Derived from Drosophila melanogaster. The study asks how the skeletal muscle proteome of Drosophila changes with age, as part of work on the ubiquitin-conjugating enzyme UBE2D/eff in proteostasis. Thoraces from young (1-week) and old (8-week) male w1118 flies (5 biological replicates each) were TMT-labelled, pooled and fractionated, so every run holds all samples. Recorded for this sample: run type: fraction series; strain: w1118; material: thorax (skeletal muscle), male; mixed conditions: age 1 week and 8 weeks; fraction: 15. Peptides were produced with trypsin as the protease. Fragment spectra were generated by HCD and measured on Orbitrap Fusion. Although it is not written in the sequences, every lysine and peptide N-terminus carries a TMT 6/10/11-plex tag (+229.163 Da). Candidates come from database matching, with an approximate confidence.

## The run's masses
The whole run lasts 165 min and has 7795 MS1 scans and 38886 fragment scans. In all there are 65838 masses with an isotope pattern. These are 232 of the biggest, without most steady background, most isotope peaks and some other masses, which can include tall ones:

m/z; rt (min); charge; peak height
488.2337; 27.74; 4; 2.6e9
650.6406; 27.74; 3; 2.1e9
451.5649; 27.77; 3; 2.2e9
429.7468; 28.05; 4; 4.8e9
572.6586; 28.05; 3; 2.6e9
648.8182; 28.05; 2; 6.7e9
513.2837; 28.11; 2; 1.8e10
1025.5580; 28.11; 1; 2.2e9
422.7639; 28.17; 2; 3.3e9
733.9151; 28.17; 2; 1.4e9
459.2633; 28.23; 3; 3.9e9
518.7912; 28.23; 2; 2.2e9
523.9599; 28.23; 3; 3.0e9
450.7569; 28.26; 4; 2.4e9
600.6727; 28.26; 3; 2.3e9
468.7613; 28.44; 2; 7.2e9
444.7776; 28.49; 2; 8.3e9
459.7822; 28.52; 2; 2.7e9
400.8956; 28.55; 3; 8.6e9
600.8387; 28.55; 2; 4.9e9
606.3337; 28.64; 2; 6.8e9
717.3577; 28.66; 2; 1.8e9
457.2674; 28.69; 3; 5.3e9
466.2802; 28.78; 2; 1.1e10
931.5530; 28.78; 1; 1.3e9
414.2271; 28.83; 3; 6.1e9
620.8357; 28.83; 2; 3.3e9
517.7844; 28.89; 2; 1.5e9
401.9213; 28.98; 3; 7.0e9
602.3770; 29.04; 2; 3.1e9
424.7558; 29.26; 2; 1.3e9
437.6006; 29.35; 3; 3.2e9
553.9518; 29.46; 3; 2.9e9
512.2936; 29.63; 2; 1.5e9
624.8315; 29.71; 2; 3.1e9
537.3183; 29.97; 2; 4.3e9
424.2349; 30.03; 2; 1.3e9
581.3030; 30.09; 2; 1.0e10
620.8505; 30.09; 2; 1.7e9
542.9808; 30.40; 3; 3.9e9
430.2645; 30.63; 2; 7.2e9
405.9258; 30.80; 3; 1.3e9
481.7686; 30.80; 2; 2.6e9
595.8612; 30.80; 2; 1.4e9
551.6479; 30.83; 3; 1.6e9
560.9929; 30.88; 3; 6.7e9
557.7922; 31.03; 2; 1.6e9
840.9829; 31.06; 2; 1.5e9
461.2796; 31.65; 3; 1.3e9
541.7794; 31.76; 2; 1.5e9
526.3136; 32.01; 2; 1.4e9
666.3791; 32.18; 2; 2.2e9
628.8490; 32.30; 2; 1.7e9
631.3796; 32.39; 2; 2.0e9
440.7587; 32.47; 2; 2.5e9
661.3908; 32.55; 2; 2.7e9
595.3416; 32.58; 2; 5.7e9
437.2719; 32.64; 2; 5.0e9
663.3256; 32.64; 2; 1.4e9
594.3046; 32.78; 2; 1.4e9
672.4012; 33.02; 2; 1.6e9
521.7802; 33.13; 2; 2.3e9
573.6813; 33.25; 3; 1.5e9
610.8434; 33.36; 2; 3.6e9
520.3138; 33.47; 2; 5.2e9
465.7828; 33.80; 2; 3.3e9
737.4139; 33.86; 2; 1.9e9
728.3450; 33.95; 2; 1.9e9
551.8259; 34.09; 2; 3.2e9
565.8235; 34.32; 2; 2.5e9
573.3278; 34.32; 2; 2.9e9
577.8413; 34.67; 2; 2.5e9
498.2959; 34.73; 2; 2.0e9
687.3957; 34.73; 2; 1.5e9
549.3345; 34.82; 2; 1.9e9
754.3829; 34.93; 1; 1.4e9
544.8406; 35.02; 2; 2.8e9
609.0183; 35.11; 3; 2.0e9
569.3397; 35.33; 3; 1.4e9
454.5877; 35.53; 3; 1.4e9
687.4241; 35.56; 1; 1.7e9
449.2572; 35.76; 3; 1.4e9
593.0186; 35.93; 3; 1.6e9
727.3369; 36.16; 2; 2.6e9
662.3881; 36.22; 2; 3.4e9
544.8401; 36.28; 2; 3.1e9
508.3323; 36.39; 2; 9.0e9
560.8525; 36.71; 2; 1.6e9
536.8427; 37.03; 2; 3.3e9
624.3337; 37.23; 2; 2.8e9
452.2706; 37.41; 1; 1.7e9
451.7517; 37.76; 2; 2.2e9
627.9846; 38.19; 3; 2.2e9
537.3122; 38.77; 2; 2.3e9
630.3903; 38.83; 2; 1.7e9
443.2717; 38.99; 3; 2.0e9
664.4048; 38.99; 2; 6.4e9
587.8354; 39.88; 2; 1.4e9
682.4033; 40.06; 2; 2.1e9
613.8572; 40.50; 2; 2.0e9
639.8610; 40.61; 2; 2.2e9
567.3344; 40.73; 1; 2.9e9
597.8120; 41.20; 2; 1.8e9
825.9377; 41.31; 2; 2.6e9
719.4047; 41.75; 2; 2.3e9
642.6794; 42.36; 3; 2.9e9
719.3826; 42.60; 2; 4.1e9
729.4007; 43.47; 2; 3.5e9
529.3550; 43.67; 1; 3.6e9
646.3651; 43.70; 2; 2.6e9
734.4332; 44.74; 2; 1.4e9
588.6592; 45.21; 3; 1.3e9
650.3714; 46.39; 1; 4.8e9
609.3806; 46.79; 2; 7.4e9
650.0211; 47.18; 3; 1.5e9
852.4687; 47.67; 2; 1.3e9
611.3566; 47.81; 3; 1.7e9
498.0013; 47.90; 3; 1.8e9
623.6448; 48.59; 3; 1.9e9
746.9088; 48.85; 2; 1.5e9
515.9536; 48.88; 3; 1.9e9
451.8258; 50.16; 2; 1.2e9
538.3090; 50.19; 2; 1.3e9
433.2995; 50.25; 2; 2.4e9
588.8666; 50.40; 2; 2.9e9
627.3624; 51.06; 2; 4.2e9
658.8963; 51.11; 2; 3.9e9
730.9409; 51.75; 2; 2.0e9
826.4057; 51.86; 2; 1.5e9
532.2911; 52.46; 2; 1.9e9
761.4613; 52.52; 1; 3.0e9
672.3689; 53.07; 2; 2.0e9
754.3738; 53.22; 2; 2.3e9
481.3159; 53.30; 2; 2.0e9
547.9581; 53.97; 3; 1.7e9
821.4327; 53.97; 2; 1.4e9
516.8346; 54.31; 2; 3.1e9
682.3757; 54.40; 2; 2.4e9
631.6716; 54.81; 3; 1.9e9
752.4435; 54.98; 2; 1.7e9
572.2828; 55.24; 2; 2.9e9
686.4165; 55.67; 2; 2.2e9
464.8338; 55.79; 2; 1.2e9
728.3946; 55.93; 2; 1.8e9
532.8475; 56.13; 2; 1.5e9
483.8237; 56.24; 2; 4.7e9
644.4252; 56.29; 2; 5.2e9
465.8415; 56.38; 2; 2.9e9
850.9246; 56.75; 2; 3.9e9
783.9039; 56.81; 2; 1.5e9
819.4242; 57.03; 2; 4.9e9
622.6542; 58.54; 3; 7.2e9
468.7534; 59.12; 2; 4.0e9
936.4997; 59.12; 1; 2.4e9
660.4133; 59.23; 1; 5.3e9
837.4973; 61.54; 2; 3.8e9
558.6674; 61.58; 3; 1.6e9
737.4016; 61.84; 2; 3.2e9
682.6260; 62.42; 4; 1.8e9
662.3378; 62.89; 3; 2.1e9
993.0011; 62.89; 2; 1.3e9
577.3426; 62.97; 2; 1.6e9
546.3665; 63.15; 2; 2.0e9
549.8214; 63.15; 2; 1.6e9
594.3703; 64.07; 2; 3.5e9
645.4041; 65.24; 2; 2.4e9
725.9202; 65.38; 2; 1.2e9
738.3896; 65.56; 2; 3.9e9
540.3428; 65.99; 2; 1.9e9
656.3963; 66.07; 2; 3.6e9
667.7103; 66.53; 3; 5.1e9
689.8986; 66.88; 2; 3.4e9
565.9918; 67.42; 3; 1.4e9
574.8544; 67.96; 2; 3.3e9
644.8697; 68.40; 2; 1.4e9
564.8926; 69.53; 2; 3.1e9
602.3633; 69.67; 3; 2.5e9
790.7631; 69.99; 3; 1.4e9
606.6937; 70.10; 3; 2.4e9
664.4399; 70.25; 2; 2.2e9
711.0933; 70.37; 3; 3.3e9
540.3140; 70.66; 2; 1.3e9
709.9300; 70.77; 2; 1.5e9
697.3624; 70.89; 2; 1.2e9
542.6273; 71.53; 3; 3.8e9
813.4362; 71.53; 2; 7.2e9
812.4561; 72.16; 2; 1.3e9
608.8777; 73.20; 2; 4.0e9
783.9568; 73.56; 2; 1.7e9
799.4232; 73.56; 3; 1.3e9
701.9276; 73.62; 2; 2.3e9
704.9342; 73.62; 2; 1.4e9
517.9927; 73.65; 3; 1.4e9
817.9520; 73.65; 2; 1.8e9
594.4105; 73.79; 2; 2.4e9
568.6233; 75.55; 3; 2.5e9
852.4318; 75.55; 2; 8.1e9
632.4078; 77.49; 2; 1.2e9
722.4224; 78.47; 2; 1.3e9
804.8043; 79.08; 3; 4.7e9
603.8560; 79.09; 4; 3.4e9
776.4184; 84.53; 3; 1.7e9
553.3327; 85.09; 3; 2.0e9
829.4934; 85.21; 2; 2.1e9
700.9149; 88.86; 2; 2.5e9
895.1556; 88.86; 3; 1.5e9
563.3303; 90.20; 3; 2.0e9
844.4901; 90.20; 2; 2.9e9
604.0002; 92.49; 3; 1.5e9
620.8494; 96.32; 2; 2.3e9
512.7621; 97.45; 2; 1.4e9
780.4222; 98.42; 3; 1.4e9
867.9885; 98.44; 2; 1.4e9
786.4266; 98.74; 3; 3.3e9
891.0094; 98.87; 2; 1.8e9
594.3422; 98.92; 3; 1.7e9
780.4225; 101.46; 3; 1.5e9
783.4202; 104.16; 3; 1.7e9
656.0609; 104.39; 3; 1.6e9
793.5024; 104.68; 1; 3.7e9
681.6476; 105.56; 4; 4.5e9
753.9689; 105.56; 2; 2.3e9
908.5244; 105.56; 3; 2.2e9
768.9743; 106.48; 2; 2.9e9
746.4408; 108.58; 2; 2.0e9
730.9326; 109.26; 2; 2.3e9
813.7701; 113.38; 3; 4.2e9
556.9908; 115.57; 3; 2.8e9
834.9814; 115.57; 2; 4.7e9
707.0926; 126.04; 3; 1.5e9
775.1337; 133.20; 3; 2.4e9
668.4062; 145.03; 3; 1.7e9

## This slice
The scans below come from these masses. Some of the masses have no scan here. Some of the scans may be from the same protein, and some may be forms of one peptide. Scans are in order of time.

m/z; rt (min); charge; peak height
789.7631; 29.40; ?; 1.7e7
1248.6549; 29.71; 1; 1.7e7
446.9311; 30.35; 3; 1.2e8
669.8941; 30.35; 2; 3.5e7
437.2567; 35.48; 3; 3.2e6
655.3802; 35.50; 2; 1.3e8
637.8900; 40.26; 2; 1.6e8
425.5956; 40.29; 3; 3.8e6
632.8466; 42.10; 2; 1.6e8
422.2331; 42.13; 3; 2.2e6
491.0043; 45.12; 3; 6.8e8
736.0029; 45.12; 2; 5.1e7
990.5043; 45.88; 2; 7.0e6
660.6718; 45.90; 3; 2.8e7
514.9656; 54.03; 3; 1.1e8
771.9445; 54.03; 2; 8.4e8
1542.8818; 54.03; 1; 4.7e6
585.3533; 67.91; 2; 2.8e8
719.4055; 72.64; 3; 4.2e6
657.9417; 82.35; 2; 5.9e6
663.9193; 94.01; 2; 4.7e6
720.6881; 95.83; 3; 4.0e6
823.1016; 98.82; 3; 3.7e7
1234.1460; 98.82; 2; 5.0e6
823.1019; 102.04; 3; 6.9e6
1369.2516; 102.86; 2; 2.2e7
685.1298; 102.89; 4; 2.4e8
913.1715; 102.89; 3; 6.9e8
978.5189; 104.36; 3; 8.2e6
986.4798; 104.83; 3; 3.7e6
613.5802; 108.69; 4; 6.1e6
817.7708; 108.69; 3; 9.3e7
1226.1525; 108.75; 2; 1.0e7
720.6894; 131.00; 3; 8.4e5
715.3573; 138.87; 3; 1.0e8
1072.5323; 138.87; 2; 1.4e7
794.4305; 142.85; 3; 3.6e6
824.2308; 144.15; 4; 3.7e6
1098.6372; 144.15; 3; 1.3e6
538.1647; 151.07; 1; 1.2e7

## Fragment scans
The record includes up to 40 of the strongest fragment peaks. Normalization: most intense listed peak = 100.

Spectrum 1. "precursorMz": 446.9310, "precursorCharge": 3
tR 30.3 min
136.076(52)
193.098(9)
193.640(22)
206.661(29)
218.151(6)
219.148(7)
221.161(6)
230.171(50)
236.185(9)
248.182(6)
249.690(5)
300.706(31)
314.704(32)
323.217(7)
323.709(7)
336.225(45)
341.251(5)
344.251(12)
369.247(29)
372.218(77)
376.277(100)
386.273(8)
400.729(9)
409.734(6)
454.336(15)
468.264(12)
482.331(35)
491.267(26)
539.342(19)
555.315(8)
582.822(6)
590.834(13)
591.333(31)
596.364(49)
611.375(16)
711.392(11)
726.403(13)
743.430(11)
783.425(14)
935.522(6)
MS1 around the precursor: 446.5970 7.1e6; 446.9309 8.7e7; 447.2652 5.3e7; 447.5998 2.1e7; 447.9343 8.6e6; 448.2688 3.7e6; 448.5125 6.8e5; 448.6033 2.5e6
Best match: RIEDGYK
Confidence: 99%
Source protein: Syndapin, isoform C (Synd, A0A0B4KH28)
What each peak is: 136.076: immonium Y | 193.640: b1²⁺ | 230.171: whole tag | 314.704: b3²⁺ | 372.218: b4²⁺ | 376.277: y1 | 386.273: b1 | 400.729: b5²⁺ | 482.331: b2-NH3 | 539.342: y2 | 596.364: y3 | 611.375: b3-NH3 | 711.392: y4 | 726.403: b4-NH3 | 743.430: b4 | 783.425: b5-NH3

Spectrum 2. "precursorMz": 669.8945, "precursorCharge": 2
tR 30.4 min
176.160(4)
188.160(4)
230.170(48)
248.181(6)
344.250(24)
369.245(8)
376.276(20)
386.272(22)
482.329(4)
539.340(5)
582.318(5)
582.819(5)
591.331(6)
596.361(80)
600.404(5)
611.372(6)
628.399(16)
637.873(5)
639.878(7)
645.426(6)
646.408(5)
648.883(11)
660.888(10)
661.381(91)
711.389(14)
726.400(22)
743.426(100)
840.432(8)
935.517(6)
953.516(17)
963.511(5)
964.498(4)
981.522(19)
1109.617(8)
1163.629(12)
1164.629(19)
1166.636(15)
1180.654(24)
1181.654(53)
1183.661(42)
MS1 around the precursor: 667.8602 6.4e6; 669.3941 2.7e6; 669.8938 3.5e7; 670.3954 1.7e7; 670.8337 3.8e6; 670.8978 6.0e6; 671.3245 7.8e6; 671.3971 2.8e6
The same neutral mass as scan 1, at another charge and at about the same time. Recurring here: scan 1's b1, b4, y1, y2, y3 and y4.
Best match: RIEDGYK
Confidence: 99%
Source protein: Syndapin, isoform C (Synd, A0A0B4KH28)
What each peak is: 230.170: whole tag | 376.276: y1 | 386.272: b1 | 482.329: b2-NH3 | 539.340: y2 | 596.361: y3 | 600.404: a3 | 611.372: b3-NH3 | 628.399: b3 | 660.888: parent-H2O²⁺ | 661.381: parent-NH3²⁺ | 711.389: y4 | 726.400: b4-NH3 | 743.426: b4 | 840.432: y5 | 935.517: a6 | 953.516: y6 | 963.511: b6

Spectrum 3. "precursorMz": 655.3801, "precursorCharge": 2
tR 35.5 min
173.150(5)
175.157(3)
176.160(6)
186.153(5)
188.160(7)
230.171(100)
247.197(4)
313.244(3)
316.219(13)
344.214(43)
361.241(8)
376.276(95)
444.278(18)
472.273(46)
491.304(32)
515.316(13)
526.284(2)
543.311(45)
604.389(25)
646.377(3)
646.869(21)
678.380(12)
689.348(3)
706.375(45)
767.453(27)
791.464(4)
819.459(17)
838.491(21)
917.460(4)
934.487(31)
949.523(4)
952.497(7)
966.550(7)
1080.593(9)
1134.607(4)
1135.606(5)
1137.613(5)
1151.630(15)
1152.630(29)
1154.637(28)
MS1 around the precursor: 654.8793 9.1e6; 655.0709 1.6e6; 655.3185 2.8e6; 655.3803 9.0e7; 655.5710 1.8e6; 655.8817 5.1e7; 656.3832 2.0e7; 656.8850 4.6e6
Best match: NQAYIDK
Confidence: 99%
Source protein: Aluminum tubes, isoform G (alt, Q960Y8)
What each peak is: 230.171: whole tag | 316.219: a1 | 344.214: b1 | 376.276: y1 | 444.278: a2 | 472.273: b2 | 491.304: y2 | 515.316: a3 | 526.284: b3-NH3 | 543.311: b3 | 604.389: y3 | 646.377: parent-H2O²⁺ | 646.869: parent-NH3²⁺ | 678.380: a4 | 689.348: b4-NH3 | 706.375: b4 | 767.453: y4 | 791.464: a5 | 819.459: b5 | 838.491: y5 | 917.460: b6-NH3 | 934.487: b6 | 949.523: y6-NH3 | 966.550: y6

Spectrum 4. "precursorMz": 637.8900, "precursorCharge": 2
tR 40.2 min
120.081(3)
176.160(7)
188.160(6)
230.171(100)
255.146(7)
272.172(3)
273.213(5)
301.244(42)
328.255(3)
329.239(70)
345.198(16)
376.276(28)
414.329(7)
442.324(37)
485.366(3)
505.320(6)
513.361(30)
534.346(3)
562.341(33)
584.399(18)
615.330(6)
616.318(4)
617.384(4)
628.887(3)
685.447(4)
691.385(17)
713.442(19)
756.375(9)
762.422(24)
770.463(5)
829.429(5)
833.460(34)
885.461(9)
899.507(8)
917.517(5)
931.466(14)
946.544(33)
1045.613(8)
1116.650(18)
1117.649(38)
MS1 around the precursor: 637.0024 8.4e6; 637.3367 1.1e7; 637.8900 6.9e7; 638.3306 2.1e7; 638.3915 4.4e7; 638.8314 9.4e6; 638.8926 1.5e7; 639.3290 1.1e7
Best match: VIAAEGEK
Confidence: 99%
Source protein: Mec2 (Mec2, Q9VWL0)
What each peak is: 230.171: whole tag | 301.244: a1 | 329.239: b1 | 376.276: y1 | 414.329: a2 | 442.324: b2 | 485.366: a3 | 505.320: y2 | 513.361: b3 | 562.341: y3 | 584.399: b4 | 628.887: parent-H2O²⁺ | 685.447: a5 | 691.385: y4 | 713.442: b5 | 762.422: y5 | 770.463: b6 | 833.460: y6 | 899.507: b7 | 946.544: y7

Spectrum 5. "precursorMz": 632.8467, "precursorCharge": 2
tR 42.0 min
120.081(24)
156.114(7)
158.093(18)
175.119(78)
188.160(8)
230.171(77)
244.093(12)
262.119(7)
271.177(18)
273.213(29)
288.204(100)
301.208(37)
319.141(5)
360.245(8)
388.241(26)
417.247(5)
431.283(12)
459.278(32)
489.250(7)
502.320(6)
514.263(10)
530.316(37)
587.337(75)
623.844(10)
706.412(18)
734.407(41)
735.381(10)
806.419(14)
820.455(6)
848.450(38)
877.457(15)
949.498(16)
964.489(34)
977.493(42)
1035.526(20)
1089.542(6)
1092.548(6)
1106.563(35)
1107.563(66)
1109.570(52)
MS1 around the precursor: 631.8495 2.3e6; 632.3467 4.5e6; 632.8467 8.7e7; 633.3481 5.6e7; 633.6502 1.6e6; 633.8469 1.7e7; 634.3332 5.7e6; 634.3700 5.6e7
Best match: ASAAGFNELR
Confidence: 99%
Source protein: Iron-sulfur clusters transporter ABCB7, mitochondrial (ABCB7, Q9W0C5)
What each peak is: 120.081: immonium F | 158.093: y1-NH3 | 175.119: y1 | 230.171: whole tag | 244.093: int. NE | 262.119: int. FN | 271.177: y2-NH3 | 273.213: a1 | 288.204: y2 | 301.208: b1 | 319.141: int. GFN | 360.245: a2 | 388.241: b2 | 417.247: y3 | 431.283: a3 | 459.278: b3 | 502.320: a4 | 514.263: y4-NH3 | 530.316: b4 | 587.337: b5 | 623.844: parent-H2O²⁺ | 706.412: a6 | 734.407: b6 | 735.381: y6 | 806.419: y7 | 820.455: a7 | 848.450: b7 | 877.457: y8 | 949.498: a8 | 964.489: y9 | 977.493: b8

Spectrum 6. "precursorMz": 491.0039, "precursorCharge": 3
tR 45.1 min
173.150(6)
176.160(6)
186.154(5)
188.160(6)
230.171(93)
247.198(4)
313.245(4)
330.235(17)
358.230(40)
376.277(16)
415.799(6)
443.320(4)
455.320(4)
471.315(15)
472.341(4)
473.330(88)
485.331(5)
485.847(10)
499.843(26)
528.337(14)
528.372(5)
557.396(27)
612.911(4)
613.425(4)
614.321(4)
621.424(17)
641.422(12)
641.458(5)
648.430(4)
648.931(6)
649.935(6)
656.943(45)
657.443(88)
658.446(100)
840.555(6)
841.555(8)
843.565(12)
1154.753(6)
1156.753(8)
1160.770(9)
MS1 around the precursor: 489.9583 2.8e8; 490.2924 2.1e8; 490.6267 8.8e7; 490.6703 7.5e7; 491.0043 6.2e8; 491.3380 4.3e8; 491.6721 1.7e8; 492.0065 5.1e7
Best match: QLGLKPK
Confidence: 99%
Source protein: acetyl-CoA C-acyltransferase (Mtpbeta, O77466)
What each peak is: 230.171: whole tag | 330.235: a1 | 358.230: b1 | 376.277: y1 | 415.799: y3²⁺ | 443.320: a2 | 455.320: y2-H2O | 471.315: b2 | 472.341: y4²⁺ | 473.330: y2 | 485.331: parent-NH3³⁺ | 499.843: b5²⁺ | 528.337: b3 | 528.372: int. GLK | 557.396: y6²⁺ | 613.425: a4 | 641.422: b4 | 641.458: int. LGLK

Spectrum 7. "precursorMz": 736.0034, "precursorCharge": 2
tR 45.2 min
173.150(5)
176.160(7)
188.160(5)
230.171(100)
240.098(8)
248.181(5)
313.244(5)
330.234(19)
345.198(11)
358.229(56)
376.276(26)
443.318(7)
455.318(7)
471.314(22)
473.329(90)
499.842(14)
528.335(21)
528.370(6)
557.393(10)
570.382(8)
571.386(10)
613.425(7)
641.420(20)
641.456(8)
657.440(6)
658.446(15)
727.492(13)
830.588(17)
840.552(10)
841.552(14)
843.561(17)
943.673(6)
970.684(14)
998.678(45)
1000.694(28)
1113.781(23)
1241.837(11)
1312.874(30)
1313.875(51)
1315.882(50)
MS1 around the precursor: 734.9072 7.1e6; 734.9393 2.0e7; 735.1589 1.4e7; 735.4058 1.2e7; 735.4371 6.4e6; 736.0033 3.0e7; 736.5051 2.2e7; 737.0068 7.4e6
The same neutral mass as scan 6, at another charge and at about the same time. Shared peaks include that scan's b1, b2, b3, b4, b5²⁺, y1, y2 and y6²⁺.
Best match: QLGLKPK
Confidence: 99%
Source protein: acetyl-CoA C-acyltransferase (Mtpbeta, O77466)
What each peak is: 230.171: whole tag | 330.234: a1 | 358.229: b1 | 376.276: y1 | 443.318: a2 | 455.318: y2-H2O | 471.314: b2 | 473.329: y2 | 499.842: b5²⁺ | 528.335: b3 | 528.370: int. GLK | 557.393: y6²⁺ | 613.425: a4 | 641.420: b4 | 641.456: int. LGLK | 727.492: parent-NH3²⁺ | 830.588: y3 | 943.673: y4 | 970.684: a5 | 998.678: b5 | 1000.694: y5 | 1113.781: y6

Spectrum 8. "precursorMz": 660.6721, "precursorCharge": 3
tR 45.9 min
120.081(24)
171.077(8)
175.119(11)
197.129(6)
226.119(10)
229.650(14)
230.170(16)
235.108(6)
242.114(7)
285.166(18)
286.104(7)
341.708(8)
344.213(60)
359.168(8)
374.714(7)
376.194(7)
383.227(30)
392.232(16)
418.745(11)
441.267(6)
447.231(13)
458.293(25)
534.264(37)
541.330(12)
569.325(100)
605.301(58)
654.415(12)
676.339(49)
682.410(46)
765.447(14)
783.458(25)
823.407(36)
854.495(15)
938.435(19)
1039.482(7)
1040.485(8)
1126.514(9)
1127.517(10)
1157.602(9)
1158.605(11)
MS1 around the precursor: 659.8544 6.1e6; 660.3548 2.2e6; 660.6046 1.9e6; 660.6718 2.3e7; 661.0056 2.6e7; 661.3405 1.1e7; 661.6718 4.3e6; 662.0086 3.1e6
Best match: NPQITASTDFAASANSR
Confidence: 99%
Source protein: L-lactate dehydrogenase (Ldh, Q95028)
What each peak is: 120.081: immonium F | 175.119: y1 | 226.119: int. PQ | 230.170: whole tag | 344.213: b1 | 359.168: y3-NH3 | 376.194: y3 | 441.267: b2 | 447.231: y4 | 534.264: y5 | 541.330: a3 | 569.325: b3 | 605.301: y6 | 654.415: a4 | 676.339: y7 | 682.410: b4 | 765.447: b5-H2O | 783.458: b5 | 823.407: y8 | 854.495: b6 | 938.435: y9 | 1039.482: y10 | 1040.485: y10 13C | 1126.514: y11 | 1127.517: y11 13C | 1157.602: b9 | 1158.605: b9 13C

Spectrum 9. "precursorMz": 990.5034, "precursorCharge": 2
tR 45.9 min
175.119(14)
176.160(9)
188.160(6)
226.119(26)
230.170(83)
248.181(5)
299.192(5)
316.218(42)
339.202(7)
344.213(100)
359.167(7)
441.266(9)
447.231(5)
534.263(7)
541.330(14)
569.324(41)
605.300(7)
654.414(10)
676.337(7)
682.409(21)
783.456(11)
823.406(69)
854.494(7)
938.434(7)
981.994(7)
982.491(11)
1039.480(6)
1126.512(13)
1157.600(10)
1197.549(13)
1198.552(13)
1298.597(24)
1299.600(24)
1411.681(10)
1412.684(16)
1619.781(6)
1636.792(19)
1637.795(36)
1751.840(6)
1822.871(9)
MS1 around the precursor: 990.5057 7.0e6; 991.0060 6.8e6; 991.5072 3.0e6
Same neutral mass as scan 8, at another charge and at about the same time. Shared peaks include that scan's y4, y5, y6, y7, y8, y9, y10 and y11.
Best match: NPQITASTDFAASANSR
Confidence: 99%
Source protein: L-lactate dehydrogenase (Ldh, Q95028)
What each peak is: 175.119: y1 | 226.119: int. PQ | 230.170: whole tag | 316.218: a1 | 339.202: int. PQI | 344.213: b1 | 359.167: y3-NH3 | 441.266: b2 | 447.231: y4 | 534.263: y5 | 541.330: a3 | 569.324: b3 | 605.300: y6 | 654.414: a4 | 676.337: y7 | 682.409: b4 | 783.456: b5 | 823.406: y8 | 854.494: b6 | 938.434: y9 | 981.994: parent-NH3²⁺ | 982.491: parent-NH3²⁺ 13C | 1039.480: y10 | 1126.512: y11 | 1157.600: b9 | 1197.549: y12 | 1198.552: y12 13C | 1298.597: y13 | 1299.600: y13 13C | 1411.681: y14 | 1412.684: y14 13C | 1636.792: y16 | 1637.795: y16 13C

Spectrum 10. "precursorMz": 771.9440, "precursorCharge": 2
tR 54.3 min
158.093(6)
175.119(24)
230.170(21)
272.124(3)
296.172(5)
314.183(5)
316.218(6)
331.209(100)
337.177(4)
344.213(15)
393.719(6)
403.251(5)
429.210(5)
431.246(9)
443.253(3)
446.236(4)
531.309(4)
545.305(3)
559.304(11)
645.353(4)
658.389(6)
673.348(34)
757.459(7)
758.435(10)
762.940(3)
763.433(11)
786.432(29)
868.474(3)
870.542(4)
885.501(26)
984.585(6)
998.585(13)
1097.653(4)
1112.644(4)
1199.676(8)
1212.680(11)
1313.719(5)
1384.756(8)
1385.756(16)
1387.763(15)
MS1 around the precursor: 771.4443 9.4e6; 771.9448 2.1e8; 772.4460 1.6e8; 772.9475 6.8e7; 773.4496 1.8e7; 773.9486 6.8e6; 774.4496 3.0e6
Best match: NSQNIVLVDGVR
Confidence: 99%
Source protein: acetyl-CoA C-acyltransferase (Mtpbeta, O77466)
What each peak is: 158.093: y1-NH3 | 175.119: y1 | 230.170: whole tag | 272.124: int. VDG | 314.183: y3-NH3 | 316.218: a1 | 331.209: y3 | 344.213: b1 | 403.251: a2 | 429.210: y4-NH3 | 431.246: b2 | 446.236: y4 | 531.309: a3 | 545.305: y5 | 559.304: b3 | 645.353: a4 | 658.389: y6 | 673.348: b4 | 757.459: y7 | 758.435: a5 | 762.940: parent-H2O²⁺ | 763.433: parent-NH3²⁺ | 786.432: b5 | 868.474: b6-NH3 | 870.542: y8 | 885.501: b6 | 984.585: y9 | 998.585: b7 | 1097.653: b8 | 1112.644: y10 | 1199.676: y11 | 1212.680: b9

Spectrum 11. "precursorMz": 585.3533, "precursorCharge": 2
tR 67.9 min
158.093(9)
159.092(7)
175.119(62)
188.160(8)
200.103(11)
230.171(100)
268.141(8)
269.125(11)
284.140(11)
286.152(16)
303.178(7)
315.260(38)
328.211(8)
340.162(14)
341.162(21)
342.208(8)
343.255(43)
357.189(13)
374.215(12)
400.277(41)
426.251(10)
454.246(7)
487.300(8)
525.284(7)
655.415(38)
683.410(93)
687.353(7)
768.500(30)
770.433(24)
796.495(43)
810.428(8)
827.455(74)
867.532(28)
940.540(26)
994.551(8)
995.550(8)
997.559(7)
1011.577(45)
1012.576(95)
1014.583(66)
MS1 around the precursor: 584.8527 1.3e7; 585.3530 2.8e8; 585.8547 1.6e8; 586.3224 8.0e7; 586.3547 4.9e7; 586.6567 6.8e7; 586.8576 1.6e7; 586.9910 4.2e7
Best match: LGPWIAQR
Confidence: 99%
Source protein: Ferrochelatase, mitochondrial (FeCh, Q9V9S8)
What each peak is: 158.093: y1-NH3 | 159.092: immonium W | 175.119: y1 | 200.103: int. AQ | 230.171: whole tag | 284.140: int. PW | 286.152: y2-NH3 | 303.178: y2 | 315.260: a1 | 341.162: int. GPW | 343.255: b1 | 357.189: y3-NH3 | 374.215: y3 | 400.277: b2 | 454.246: int. GPWI | 487.300: y4 | 655.415: a4 | 683.410: b4 | 768.500: a5 | 770.433: y6 | 796.495: b5 | 810.428: y7-NH3 | 827.455: y7 | 867.532: b6

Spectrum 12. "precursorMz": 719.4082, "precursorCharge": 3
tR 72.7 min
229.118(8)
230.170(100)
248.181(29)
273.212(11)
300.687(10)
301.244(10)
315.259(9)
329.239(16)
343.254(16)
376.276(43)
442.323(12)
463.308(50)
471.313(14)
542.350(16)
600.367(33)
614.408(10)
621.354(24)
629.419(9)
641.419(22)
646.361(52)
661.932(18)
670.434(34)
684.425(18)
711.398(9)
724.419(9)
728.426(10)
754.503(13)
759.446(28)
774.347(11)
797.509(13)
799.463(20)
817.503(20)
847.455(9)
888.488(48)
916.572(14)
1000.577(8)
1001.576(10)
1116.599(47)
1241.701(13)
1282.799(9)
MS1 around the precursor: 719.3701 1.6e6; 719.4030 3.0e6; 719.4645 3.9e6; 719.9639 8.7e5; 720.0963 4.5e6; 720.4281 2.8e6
Best match: TSLDLELDLQAQHSK
Confidence: 90%
Source protein: Protein kibra (kibra, Q9VFG8)
What each peak is: 229.118: int. LD | 230.170: whole tag | 300.687: y3²⁺ | 376.276: y1 | 463.308: y2 | 600.367: y3 | 646.361: b4 | 711.398: y4-NH3 | 728.426: y4 | 759.446: b5 | 799.463: y5 | 847.455: b13²⁺ | 888.488: b6 | 1001.576: b7 | 1116.599: b8

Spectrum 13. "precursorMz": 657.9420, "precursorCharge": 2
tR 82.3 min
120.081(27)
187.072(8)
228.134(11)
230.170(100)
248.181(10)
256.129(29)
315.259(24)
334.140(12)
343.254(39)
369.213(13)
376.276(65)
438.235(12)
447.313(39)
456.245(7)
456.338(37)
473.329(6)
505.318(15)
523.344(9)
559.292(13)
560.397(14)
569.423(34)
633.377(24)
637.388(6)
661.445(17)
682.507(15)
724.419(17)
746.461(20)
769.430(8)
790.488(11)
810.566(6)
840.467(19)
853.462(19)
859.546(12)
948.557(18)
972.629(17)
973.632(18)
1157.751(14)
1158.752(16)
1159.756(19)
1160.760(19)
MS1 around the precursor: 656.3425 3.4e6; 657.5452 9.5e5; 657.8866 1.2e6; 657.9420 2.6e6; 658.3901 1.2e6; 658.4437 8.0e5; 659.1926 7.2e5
Best match: ILLIQEK
Confidence: 99%
Source protein: Protein kibra (kibra, Q9VFG8)
What each peak is: 230.170: whole tag | 315.259: a1 | 343.254: b1 | 376.276: y1 | 456.338: b2 | 505.318: y2 | 569.423: b3 | 633.377: y3 | 682.507: b4 | 746.461: y4 | 810.566: b5 | 859.546: y5 | 972.629: y6 | 973.632: y6 13C

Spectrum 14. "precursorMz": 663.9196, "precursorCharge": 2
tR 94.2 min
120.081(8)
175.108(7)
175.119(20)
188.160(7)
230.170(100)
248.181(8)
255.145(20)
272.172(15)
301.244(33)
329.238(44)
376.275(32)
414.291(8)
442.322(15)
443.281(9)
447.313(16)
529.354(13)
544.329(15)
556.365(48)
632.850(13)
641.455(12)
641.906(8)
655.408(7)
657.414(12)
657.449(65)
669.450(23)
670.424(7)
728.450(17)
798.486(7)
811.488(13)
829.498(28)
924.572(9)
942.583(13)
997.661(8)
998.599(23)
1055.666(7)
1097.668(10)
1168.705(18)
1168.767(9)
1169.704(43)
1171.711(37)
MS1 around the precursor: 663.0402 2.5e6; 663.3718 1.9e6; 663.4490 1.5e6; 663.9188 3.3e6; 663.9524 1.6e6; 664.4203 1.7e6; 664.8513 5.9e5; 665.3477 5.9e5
Best match: VNTIATLLPR
Confidence: 99%
Source protein: LD24381p1 (CG9684-RA, N0A2N3)
What each peak is: 175.119: y1 | 230.170: whole tag | 255.145: y2-NH3 | 272.172: y2 | 301.244: a1 | 329.238: b1 | 443.281: b2 | 544.329: b3 | 655.408: parent-NH3²⁺ | 657.414: b4 | 670.424: y6 | 728.450: b5 | 811.488: b6-H2O | 829.498: b6 | 924.572: b7-H2O | 942.583: b7 | 998.599: y9 | 1055.666: b8

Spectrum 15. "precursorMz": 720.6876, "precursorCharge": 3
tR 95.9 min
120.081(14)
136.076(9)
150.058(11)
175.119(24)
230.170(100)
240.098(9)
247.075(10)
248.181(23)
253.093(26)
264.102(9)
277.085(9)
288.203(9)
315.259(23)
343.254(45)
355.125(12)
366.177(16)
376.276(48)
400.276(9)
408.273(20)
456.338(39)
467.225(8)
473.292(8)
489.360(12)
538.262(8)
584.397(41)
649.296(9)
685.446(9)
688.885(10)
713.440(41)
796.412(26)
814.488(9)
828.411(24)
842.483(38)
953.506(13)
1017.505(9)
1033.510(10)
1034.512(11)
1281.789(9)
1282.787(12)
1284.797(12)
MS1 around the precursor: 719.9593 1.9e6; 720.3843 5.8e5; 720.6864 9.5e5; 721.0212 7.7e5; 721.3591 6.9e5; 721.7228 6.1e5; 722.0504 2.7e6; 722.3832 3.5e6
Best match: LLQEEM[Oxidation]EATLHDIQNM
Confidence: 99%
Source protein: Isoform 9A of Tropomyosin-1, isoforms 9A/A/B (Tm1, P06754-3) (or a close relative)
What each peak is: 150.058: y1 | 230.170: whole tag | 247.075: y2-NH3 | 264.102: y2 | 315.259: a1 | 343.254: b1 | 366.177: int. LHD | 456.338: b2 | 467.225: int. TLHD | 584.397: b3 | 685.446: a4 | 713.440: b4 | 814.488: a5 | 828.411: b12²⁺ | 842.483: b5

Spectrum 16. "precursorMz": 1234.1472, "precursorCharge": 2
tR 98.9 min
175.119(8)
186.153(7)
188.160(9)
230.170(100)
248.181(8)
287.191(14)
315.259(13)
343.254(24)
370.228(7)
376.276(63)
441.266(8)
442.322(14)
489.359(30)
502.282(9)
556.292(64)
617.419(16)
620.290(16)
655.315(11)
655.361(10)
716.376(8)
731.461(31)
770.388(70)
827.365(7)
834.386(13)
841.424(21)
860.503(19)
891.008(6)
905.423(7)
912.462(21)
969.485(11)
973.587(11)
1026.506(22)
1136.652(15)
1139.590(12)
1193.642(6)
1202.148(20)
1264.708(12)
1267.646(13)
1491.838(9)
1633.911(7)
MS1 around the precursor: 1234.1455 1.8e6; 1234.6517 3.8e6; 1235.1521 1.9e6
Best match: GM[Oxidation]ADVDAAGGIQYLENQLK
Confidence: 99%
Source protein: FI03684p (CG10512-RA, B5RIN9)
What each peak is: 230.170: whole tag | 287.191: b1 | 370.228: b2-CH4SO | 376.276: y1 | 441.266: b3-CH4SO | 489.359: y2 | 556.292: b4-CH4SO | 617.419: y3 | 620.290: b4 | 655.361: b5-CH4SO | 731.461: y4 | 770.388: b6-CH4SO | 834.386: b6 | 841.424: b7-CH4SO | 860.503: y5 | 905.423: b7 | 912.462: b8-CH4SO | 969.485: b9-CH4SO | 973.587: y6 | 1026.506: b10-CH4SO | 1136.652: y7 | 1139.590: b11-CH4SO | 1202.148: parent-CH4SO²⁺ | 1264.708: y8 | 1267.646: b12-CH4SO | 1491.838: y11 | 1633.911: y13

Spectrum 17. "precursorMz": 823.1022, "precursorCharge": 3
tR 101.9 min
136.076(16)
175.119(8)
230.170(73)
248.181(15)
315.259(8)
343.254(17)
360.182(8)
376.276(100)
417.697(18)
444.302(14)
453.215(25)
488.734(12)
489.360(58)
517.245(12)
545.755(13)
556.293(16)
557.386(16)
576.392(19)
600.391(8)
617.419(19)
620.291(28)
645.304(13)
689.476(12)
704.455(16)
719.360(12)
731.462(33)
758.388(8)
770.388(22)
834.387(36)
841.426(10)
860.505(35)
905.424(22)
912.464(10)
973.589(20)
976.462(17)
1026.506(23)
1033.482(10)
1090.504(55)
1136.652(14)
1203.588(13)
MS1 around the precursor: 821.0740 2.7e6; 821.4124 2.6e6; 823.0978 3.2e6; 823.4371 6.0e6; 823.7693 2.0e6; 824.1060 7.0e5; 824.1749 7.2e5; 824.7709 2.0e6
The same neutral mass as scan 16, in a different charge state, but 3 min later. Shared peaks include that scan's b7, y1, y2, y3, y4, y5, y6 and y7.
Best match: GM[Oxidation]ADVDAAGGIQYLENQLK
Confidence: 99%
Source protein: FI03684p (CG10512-RA, B5RIN9)
What each peak is: 136.076: immonium Y | 230.170: whole tag | 376.276: y1 | 489.360: y2 | 556.293: b4-CH4SO | 600.391: y3-NH3 | 617.419: y3 | 620.291: b4 | 719.360: b5 | 731.462: y4 | 770.388: b6-CH4SO | 834.387: b6 | 841.426: b7-CH4SO | 860.505: y5 | 905.424: b7 | 912.464: b8-CH4SO | 973.589: y6 | 976.462: b8 | 1026.506: b10-CH4SO | 1033.482: b9 | 1090.504: b10 | 1136.652: y7 | 1203.588: b11

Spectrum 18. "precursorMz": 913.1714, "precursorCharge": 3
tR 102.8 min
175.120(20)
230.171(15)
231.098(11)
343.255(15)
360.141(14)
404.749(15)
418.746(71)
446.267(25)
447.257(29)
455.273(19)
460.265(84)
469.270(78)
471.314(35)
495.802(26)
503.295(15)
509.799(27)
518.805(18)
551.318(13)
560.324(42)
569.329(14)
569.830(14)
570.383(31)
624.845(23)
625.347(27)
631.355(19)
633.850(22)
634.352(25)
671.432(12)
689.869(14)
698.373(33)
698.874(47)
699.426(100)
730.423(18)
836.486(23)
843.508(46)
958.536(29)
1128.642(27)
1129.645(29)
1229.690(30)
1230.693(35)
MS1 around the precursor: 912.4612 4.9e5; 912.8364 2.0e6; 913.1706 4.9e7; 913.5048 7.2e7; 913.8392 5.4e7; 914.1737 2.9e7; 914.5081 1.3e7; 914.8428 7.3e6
Best match: LQVEHTVTEEITGIDLVQSQIR
Confidence: 99%
Source protein: Pyruvate carboxylase (Pcb, Q0E9E2)
What each peak is: 175.120: y1 | 230.171: whole tag | 231.098: int. TE | 343.255: b1 | 360.141: int. TEE | 418.746: b5²⁺ | 460.265: b6-H2O²⁺ | 469.270: b6²⁺ | 471.314: b2 | 503.295: y4 | 509.799: b7-H2O²⁺ | 518.805: b7²⁺ | 560.324: b8-H2O²⁺ | 569.329: b8²⁺ | 569.830: b8²⁺ 13C | 570.383: b3 | 624.845: b9-H2O²⁺ | 625.347: b9-H2O²⁺ 13C | 631.355: y5 | 633.850: b9²⁺ | 634.352: b9²⁺ 13C | 671.432: a4 | 698.373: b10²⁺ | 698.874: b10²⁺ 13C | 699.426: b4 | 730.423: y6 | 836.486: b5 | 843.508: y7 | 958.536: y8 | 1128.642: y10 | 1129.645: y10 13C | 1229.690: y11 | 1230.693: y11 13C

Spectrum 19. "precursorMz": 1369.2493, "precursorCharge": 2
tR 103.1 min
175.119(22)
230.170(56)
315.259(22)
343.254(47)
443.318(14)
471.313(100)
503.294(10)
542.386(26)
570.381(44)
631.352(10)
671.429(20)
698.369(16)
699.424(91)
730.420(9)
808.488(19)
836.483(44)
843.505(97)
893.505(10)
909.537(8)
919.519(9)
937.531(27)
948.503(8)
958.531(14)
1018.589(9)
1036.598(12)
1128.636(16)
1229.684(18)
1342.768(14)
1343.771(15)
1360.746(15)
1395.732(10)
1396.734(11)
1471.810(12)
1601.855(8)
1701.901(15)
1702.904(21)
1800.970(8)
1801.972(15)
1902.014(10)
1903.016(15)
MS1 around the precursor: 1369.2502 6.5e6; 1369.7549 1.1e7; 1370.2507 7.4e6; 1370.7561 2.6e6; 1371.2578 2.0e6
Same neutral mass as scan 18, at another charge and at about the same time. The peaks in common include that scan's y1, y4, y5, y6, y7, y8, y10 and y11.
Best match: LQVEHTVTEEITGIDLVQSQIR
Confidence: 99%
Source protein: Pyruvate carboxylase (Pcb, Q0E9E2)
What each peak is: 175.119: y1 | 230.170: whole tag | 315.259: a1 | 343.254: b1 | 443.318: a2 | 471.313: b2 | 503.294: y4 | 542.386: a3 | 570.381: b3 | 631.352: y5 | 671.429: a4 | 699.424: b4 | 730.420: y6 | 808.488: a5 | 836.483: b5 | 843.505: y7 | 909.537: a6 | 919.519: b6-H2O | 937.531: b6 | 958.531: y8 | 1018.589: b7-H2O | 1036.598: b7 | 1128.636: y10 | 1229.684: y11 | 1342.768: y12 | 1343.771: y12 13C | 1360.746: parent-NH3²⁺ | 1395.732: b10 | 1396.734: b10 13C | 1471.810: y13 | 1701.901: y15 | 1702.904: y15 13C | 1800.970: y16 | 1801.972: y16 13C | 1902.014: y17 | 1903.016: y17 13C

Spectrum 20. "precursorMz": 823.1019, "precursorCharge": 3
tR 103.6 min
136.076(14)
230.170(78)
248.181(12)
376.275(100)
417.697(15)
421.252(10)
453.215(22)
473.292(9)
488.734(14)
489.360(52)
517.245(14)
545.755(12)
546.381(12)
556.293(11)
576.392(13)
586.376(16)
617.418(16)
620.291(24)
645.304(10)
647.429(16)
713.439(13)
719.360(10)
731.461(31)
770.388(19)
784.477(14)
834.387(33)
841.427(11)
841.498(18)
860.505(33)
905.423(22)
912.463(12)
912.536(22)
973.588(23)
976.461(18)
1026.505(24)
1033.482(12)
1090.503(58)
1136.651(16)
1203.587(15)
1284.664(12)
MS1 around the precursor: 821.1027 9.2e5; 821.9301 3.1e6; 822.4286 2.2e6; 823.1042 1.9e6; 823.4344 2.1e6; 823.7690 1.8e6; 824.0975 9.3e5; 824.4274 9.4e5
The same precursor as scan 17, but 2 min later. Shared peaks include that scan's b11, y1, y2, y3, y4, y5, y6 and y7.
Best match: GM[Oxidation]ADVDAAGGIQYLENQLK
Confidence: 99%
Source protein: FI03684p (CG10512-RA, B5RIN9)
What each peak is: 136.076: immonium Y | 230.170: whole tag | 376.275: y1 | 489.360: y2 | 556.293: b4-CH4SO | 617.418: y3 | 620.291: b4 | 719.360: b5 | 731.461: y4 | 770.388: b6-CH4SO | 834.387: b6 | 841.427: b7-CH4SO | 860.505: y5 | 905.423: b7 | 912.463: b8-CH4SO | 973.588: y6 | 976.461: b8 | 1026.505: b10-CH4SO | 1033.482: b9 | 1090.503: b10 | 1136.651: y7 | 1203.587: b11

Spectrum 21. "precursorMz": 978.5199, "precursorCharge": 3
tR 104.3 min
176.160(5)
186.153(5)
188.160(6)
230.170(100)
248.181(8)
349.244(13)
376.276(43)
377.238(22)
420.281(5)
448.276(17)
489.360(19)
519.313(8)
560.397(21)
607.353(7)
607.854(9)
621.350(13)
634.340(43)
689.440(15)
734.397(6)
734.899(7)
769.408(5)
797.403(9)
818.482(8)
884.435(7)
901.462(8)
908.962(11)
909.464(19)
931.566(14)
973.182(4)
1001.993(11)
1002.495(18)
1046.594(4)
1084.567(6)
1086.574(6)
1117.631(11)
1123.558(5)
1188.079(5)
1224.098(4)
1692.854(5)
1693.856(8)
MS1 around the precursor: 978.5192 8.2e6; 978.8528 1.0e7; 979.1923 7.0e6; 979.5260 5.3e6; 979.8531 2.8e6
Best match: FAADYSKPESFDADLEEALK
Confidence: 99%
Source protein: Epidermal growth factor receptor pathway substrate clone 15, isoform A (Eps-15, Q9W111)
What each peak is: 230.170: whole tag | 349.244: a1 | 376.276: y1 | 377.238: b1 | 420.281: a2 | 448.276: b2 | 489.360: y2 | 519.313: b3 | 560.397: y3 | 621.350: b7²⁺ | 634.340: b4 | 689.440: y4 | 734.397: b9²⁺ | 734.899: b9²⁺ 13C | 769.408: b10-NH3²⁺ | 797.403: b5 | 818.482: y5 | 884.435: b6 | 908.962: b12²⁺ | 909.464: b12²⁺ 13C | 931.566: y6 | 1001.993: b14²⁺ | 1002.495: b14²⁺ 13C | 1046.594: y7 | 1117.631: y8 | 1692.854: y13 | 1693.856: y13 13C

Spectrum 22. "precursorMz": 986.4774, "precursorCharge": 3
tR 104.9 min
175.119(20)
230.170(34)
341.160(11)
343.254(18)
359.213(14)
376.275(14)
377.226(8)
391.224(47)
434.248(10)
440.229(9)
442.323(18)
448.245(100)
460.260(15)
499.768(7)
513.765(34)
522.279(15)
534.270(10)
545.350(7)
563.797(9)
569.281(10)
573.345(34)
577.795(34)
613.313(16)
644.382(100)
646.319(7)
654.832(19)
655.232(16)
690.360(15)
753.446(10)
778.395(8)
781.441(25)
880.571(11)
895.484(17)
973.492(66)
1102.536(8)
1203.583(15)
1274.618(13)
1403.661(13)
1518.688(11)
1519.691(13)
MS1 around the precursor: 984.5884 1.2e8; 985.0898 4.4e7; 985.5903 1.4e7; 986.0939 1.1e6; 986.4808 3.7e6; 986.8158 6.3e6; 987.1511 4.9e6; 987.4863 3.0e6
Best match: ETLAHNMQATLDEATEPWGVMVER
Confidence: 90%
Source protein: Mec2 (Mec2, Q9VWL0)
What each peak is: 175.119: y1 | 230.170: whole tag | 341.160: int. PWG | 359.213: b1 | 391.224: b5²⁺ | 440.229: int. PWGV | 448.245: b6²⁺ | 460.260: b2 | 513.765: b7²⁺ | 534.270: y4 | 545.350: a3 | 569.281: b8-NH3²⁺ | 573.345: b3 | 577.795: b8²⁺ | 613.313: b9²⁺ | 644.382: b4 | 654.832: b10-H2O²⁺ | 690.360: y6 | 753.446: a5 | 781.441: b5 | 895.484: b6 | 973.492: y8 | 1102.536: y9 | 1203.583: y10 | 1274.618: y11 | 1403.661: y12 | 1518.688: y13 | 1519.691: y13 13C

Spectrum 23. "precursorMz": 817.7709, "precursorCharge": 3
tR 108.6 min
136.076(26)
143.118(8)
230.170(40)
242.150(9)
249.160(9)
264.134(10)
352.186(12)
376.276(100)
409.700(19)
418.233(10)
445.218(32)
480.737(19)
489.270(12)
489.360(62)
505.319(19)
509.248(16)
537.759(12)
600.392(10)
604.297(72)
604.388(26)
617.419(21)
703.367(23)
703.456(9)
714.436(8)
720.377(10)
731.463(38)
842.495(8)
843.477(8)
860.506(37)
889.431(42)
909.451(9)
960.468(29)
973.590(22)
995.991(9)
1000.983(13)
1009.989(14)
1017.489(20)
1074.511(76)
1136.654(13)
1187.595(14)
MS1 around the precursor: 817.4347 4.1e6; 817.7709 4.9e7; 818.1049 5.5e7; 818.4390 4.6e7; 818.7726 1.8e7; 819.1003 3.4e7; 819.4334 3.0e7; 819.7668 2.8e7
Relative to scan 16, this peptide measures about 15.99 Da lighter. The peaks in common include scan 16's y1, y2, y3, y4, y5, y6 and y7. Moved by the same mass: scan 16's b4 to 604.297, b7 to 889.431.
Best match: GMADVDAAGGIQYLENQLK
Confidence: 99%
Source protein: FI03684p (CG10512-RA, B5RIN9)
What each peak is: 136.076: immonium Y | 230.170: whole tag | 242.150: int. IQ | 376.276: y1 | 418.233: b2 | 489.270: b3 | 489.360: y2 | 600.392: y3-NH3 | 604.297: b4 | 617.419: y3 | 703.367: b5 | 714.436: y4-NH3 | 731.463: y4 | 842.495: y5-H2O | 843.477: y5-NH3 | 860.506: y5 | 889.431: b7 | 960.468: b8 | 973.590: y6 | 1017.489: b9 | 1074.511: b10 | 1136.654: y7 | 1187.595: b11

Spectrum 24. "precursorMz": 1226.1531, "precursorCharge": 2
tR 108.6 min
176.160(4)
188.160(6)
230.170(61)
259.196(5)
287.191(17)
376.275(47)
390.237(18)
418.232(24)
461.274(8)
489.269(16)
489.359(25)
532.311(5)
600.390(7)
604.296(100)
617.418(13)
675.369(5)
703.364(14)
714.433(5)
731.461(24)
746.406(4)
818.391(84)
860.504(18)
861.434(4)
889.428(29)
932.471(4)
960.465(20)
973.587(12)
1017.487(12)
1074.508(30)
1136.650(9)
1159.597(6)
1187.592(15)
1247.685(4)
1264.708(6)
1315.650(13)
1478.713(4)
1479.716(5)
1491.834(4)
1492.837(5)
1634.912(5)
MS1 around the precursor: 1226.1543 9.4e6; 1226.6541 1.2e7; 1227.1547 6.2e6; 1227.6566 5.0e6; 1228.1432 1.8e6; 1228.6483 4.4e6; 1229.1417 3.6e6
Same neutral mass as scan 23, in a different charge state and at about the same time. Shared peaks include that scan's b11, y1, y2, y3, y4, y5, y6 and y7.
Best match: GMADVDAAGGIQYLENQLK
Confidence: 99%
Source protein: FI03684p (CG10512-RA, B5RIN9)
What each peak is: 230.170: whole tag | 259.196: a1 | 287.191: b1 | 376.275: y1 | 390.237: a2 | 418.232: b2 | 461.274: a3 | 489.269: b3 | 489.359: y2 | 600.390: y3-NH3 | 604.296: b4 | 617.418: y3 | 675.369: a5 | 703.364: b5 | 714.433: y4-NH3 | 731.461: y4 | 818.391: b6 | 860.504: y5 | 861.434: a7 | 889.428: b7 | 932.471: a8 | 960.465: b8 | 973.587: y6 | 1017.487: b9 | 1074.508: b10 | 1136.650: y7 | 1159.597: a11 | 1187.592: b11 | 1247.685: y8-NH3 | 1264.708: y8 | 1315.650: b12 | 1478.713: b13 | 1479.716: b13 13C | 1491.834: y11 | 1492.837: y11 13C

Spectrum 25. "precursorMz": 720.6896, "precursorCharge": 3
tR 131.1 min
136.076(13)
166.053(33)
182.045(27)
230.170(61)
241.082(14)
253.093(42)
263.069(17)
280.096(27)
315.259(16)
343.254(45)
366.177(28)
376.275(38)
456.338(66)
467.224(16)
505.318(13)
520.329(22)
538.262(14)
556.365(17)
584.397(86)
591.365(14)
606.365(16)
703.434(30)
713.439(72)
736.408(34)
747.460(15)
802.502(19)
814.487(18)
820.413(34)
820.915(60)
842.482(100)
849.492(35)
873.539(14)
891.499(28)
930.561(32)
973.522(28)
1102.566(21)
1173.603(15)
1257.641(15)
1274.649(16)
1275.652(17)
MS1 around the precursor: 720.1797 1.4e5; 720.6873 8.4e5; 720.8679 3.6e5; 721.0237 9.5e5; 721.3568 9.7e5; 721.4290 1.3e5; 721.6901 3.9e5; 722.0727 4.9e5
The same precursor as scan 15, but 35 min later. A modification may sit on another residue here, which would move the fragments between the two sites. Shared peaks include scan 15's b1, b2, b3, b4 and b5.
Best match: LLQEEMEATLHDIQNM[Oxidation]
Confidence: 99%
Source protein: Isoform 9A of Tropomyosin-1, isoforms 9A/A/B (Tm1, P06754-3) (or a close relative)
What each peak is: 166.053: y1 | 230.170: whole tag | 253.093: int. HD | 263.069: y2-NH3 | 280.096: y2 | 315.259: a1 | 343.254: b1 | 366.177: int. LHD | 456.338: b2 | 467.224: int. TLHD | 584.397: b3 | 713.439: b4 | 814.487: a5 | 820.413: b12²⁺ | 820.915: b12²⁺ 13C | 842.482: b5 | 973.522: b6 | 1102.566: b7 | 1173.603: b8 | 1274.649: b9 | 1275.652: b9 13C

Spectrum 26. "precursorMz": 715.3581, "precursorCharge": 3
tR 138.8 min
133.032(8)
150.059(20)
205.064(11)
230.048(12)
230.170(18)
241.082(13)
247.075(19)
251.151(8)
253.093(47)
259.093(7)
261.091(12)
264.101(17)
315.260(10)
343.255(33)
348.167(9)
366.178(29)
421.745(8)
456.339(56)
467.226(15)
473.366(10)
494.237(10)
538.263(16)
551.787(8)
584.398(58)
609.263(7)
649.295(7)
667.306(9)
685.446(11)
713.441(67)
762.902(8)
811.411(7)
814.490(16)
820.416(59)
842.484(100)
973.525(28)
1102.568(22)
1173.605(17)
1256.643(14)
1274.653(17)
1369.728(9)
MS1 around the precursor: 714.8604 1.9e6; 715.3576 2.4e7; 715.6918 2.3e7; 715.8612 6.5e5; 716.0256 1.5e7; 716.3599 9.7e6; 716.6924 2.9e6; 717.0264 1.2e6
Relative to scan 15, this peptide measures about 15.99 Da lighter. Recurring here: that scan's b1, b2, b3, b4, b5, y1 and y2. Moved by the same mass, divided by the ion's charge: scan 15's b12²⁺ to 820.416.
Best match: LLQEEMEATLHDIQNM
Confidence: 99%
Source protein: Isoform 9A of Tropomyosin-1, isoforms 9A/A/B (Tm1, P06754-3) (or a close relative)
What each peak is: 150.059: y1 | 230.170: whole tag | 241.082: int. EE-H2O | 247.075: y2-NH3 | 251.151: int. LH | 253.093: int. HD | 259.093: int. EE | 261.091: int. EM | 264.101: y2 | 315.260: a1 | 343.255: b1 | 366.178: int. LHD | 456.339: b2 | 467.226: int. TLHD | 494.237: int. HDIQ | 584.398: b3 | 685.446: a4 | 713.441: b4 | 762.902: b11²⁺ | 811.411: b12-H2O²⁺ | 814.490: a5 | 820.416: b12²⁺ | 842.484: b5 | 973.525: b6 | 1102.568: b7 | 1173.605: b8 | 1256.643: b9-H2O | 1274.653: b9 | 1369.728: b10-H2O

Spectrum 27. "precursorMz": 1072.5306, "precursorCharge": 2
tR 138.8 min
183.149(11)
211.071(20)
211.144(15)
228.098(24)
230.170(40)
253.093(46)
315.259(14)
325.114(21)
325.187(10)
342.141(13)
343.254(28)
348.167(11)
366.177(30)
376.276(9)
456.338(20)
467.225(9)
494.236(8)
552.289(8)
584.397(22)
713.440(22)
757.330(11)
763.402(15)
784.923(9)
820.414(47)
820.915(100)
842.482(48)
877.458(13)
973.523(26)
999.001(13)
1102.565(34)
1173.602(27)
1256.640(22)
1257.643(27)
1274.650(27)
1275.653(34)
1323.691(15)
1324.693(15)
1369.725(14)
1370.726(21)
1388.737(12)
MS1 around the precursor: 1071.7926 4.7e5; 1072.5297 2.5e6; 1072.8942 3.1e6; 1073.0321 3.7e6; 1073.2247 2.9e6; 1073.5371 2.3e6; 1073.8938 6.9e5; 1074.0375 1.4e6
Same neutral mass as scan 26, at another charge and at about the same time. Recurring here: scan 26's b3, b4, b5, b6, b7, b8, b9 and b12²⁺.
Best match: LLQEEMEATLHDIQNM
Confidence: 99%
Source protein: Isoform 9A of Tropomyosin-1, isoforms 9A/A/B (Tm1, P06754-3) (or a close relative)
What each peak is: 230.170: whole tag | 253.093: int. HD | 315.259: a1 | 343.254: b1 | 366.177: int. LHD | 456.338: b2 | 467.225: int. TLHD | 494.236: int. HDIQ | 584.397: b3 | 713.440: b4 | 757.330: y6 | 820.414: b12²⁺ | 842.482: b5 | 973.523: b6 | 1102.565: b7 | 1173.602: b8 | 1256.640: b9-H2O | 1257.643: b9-H2O 13C | 1274.650: b9 | 1275.653: b9 13C | 1369.725: b10-H2O | 1370.726: b10-H2O 13C

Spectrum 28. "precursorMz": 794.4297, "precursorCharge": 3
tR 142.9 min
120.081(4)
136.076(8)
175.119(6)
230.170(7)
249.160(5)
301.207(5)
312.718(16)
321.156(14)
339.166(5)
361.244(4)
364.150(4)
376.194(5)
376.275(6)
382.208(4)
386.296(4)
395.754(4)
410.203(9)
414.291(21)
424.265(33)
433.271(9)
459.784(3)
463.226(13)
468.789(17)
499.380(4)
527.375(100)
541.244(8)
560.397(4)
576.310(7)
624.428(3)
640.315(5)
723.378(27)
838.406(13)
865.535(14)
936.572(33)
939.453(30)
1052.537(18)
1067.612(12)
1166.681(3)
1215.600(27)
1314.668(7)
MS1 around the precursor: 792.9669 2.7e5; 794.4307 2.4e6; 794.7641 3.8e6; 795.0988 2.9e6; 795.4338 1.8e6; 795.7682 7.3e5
Best match: AIIPPSGAMVYITDFISSNR
Confidence: 99%
Source protein: LD24381p1 (CG9684-RA, N0A2N3)
What each peak is: 120.081: immonium F | 136.076: immonium Y | 175.119: y1 | 230.170: whole tag | 301.207: b1 | 339.166: int. PPSG | 364.150: int. TDF | 376.194: y3 | 386.296: a2 | 410.203: int. PPSGA | 414.291: b2 | 463.226: y4 | 499.380: a3 | 527.375: b3 | 541.244: int. PPSGAM | 576.310: y5 | 624.428: b4 | 723.378: y6 | 838.406: y7 | 865.535: b7 | 936.572: b8 | 939.453: y8 | 1052.537: y9 | 1067.612: b9 | 1166.681: b10 | 1215.600: y10 | 1314.668: y11

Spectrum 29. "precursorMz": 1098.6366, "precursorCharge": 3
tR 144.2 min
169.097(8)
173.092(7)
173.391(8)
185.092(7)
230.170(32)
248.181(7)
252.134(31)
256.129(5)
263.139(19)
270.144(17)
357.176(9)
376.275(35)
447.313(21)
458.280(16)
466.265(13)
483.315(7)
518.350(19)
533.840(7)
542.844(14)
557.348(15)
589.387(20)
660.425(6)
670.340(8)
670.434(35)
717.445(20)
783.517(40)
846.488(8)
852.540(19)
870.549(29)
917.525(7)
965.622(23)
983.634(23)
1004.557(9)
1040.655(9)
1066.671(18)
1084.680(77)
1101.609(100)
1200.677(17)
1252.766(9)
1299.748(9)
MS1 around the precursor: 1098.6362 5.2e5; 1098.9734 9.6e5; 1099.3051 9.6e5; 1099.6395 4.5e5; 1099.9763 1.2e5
Best match: LDVLLSLTPATITADQLVVPSAEGAAAAK
Confidence: 99%
Source protein: Nuak family kinase, isoform M (Nuak, A0A6H2EG35)
What each peak is: 169.097: int. PA | 173.092: int. AT | 185.092: int. PS | 230.170: whole tag | 252.134: int. TPA-H2O | 256.129: int. PSA | 270.144: int. TPA | 357.176: int. DQL | 376.275: y1 | 447.313: y2 | 458.280: b2 | 518.350: y3 | 557.348: b3 | 589.387: y4 | 660.425: y5 | 670.434: b4 | 717.445: y6 | 783.517: b5 | 846.488: y7 | 852.540: b6-H2O | 870.549: b6 | 917.525: y8 | 965.622: b7-H2O | 983.634: b7 | 1004.557: y9 | 1066.671: b8-H2O | 1084.680: b8 | 1101.609: y10 | 1200.677: y11 | 1252.766: b10 | 1299.748: y12

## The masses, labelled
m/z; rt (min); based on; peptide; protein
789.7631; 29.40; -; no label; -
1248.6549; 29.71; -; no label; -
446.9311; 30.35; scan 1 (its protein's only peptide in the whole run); RIEDGYK; Synd (rests on one peptide)
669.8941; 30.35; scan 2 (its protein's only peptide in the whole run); RIEDGYK; Synd (rests on one peptide)
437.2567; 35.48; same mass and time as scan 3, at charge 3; NQAYIDK; alt
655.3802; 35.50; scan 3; NQAYIDK; alt
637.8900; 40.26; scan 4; VIAAEGEK; Mec2
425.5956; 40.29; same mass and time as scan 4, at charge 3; VIAAEGEK; Mec2
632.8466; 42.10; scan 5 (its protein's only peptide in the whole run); ASAAGFNELR; ABCB7 (rests on one peptide)
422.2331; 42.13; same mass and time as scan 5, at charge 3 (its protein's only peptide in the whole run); ASAAGFNELR; ABCB7 (rests on one peptide)
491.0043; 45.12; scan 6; QLGLKPK; Mtpbeta
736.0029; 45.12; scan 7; QLGLKPK; Mtpbeta
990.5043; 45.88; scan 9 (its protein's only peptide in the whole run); NPQITASTDFAASANSR; Ldh (rests on one peptide)
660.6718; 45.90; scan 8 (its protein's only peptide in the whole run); NPQITASTDFAASANSR; Ldh (rests on one peptide)
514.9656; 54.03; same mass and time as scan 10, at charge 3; NSQNIVLVDGVR; Mtpbeta
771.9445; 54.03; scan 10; NSQNIVLVDGVR; Mtpbeta
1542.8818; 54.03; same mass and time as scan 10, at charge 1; NSQNIVLVDGVR; Mtpbeta
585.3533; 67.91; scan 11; LGPWIAQR; FeCh
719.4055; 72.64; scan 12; TSLDLELDLQAQHSK; kibra
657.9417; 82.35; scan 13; ILLIQEK; kibra
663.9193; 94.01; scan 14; VNTIATLLPR; LD24381p1 (N0A2N3)
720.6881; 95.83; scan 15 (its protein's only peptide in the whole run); LLQEEM[Oxidation]EATLHDIQNM; Tm1 (or a close relative) (rests on one peptide)
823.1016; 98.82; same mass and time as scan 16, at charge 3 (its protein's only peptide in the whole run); GM[Oxidation]ADVDAAGGIQYLENQLK; FI03684p (B5RIN9) (rests on one peptide)
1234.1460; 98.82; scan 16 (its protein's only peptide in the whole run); GM[Oxidation]ADVDAAGGIQYLENQLK; FI03684p (B5RIN9) (rests on one peptide)
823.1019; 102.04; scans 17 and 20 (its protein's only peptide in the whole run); GM[Oxidation]ADVDAAGGIQYLENQLK; FI03684p (B5RIN9) (rests on one peptide)
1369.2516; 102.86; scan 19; LQVEHTVTEEITGIDLVQSQIR; Pcb
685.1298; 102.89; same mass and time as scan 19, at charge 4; LQVEHTVTEEITGIDLVQSQIR; Pcb
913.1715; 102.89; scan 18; LQVEHTVTEEITGIDLVQSQIR; Pcb
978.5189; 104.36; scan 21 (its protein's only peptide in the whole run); FAADYSKPESFDADLEEALK; Eps-15 (rests on one peptide)
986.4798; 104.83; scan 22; ETLAHNMQATLDEATEPWGVMVER; Mec2
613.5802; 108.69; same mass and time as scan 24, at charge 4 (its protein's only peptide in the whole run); GMADVDAAGGIQYLENQLK; FI03684p (B5RIN9) (rests on one peptide)
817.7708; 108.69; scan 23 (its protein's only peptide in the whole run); GMADVDAAGGIQYLENQLK; FI03684p (B5RIN9) (rests on one peptide)
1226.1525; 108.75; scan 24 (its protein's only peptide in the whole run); GMADVDAAGGIQYLENQLK; FI03684p (B5RIN9) (rests on one peptide)
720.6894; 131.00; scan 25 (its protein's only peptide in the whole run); LLQEEMEATLHDIQNM[Oxidation]; Tm1 (or a close relative) (rests on one peptide)
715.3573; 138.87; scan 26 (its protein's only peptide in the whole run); LLQEEMEATLHDIQNM; Tm1 (or a close relative) (rests on one peptide)
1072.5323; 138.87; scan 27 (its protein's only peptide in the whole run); LLQEEMEATLHDIQNM; Tm1 (or a close relative) (rests on one peptide)
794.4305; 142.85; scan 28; AIIPPSGAMVYITDFISSNR; LD24381p1 (N0A2N3)
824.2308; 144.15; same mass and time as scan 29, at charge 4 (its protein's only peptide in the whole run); LDVLLSLTPATITADQLVVPSAEGAAAAK; Nuak (rests on one peptide)
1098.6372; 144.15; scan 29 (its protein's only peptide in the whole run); LDVLLSLTPATITADQLVVPSAEGAAAAK; Nuak (rests on one peptide)
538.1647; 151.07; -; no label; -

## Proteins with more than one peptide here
- Scans 4 and 22: 2 peptides of Mec2 (Mec2, Q9VWL0). These scans cover residues 202-225 and 255-262 of its 350 residues.
- Scans 6, 7 and 10: 2 peptides of acetyl-CoA C-acyltransferase (Mtpbeta, O77466). These scans cover residues 40-51 and 319-325 of its 469 residues.
- Scans 12 and 13: 2 peptides of Protein kibra (kibra, Q9VFG8). These scans cover residues 377-383 and 1036-1050 of its 1288 residues.
- Scans 14 and 28: 2 peptides of LD24381p1 (CG9684-RA, N0A2N3). These scans cover residues 144-163 and 184-193 of its 655 residues.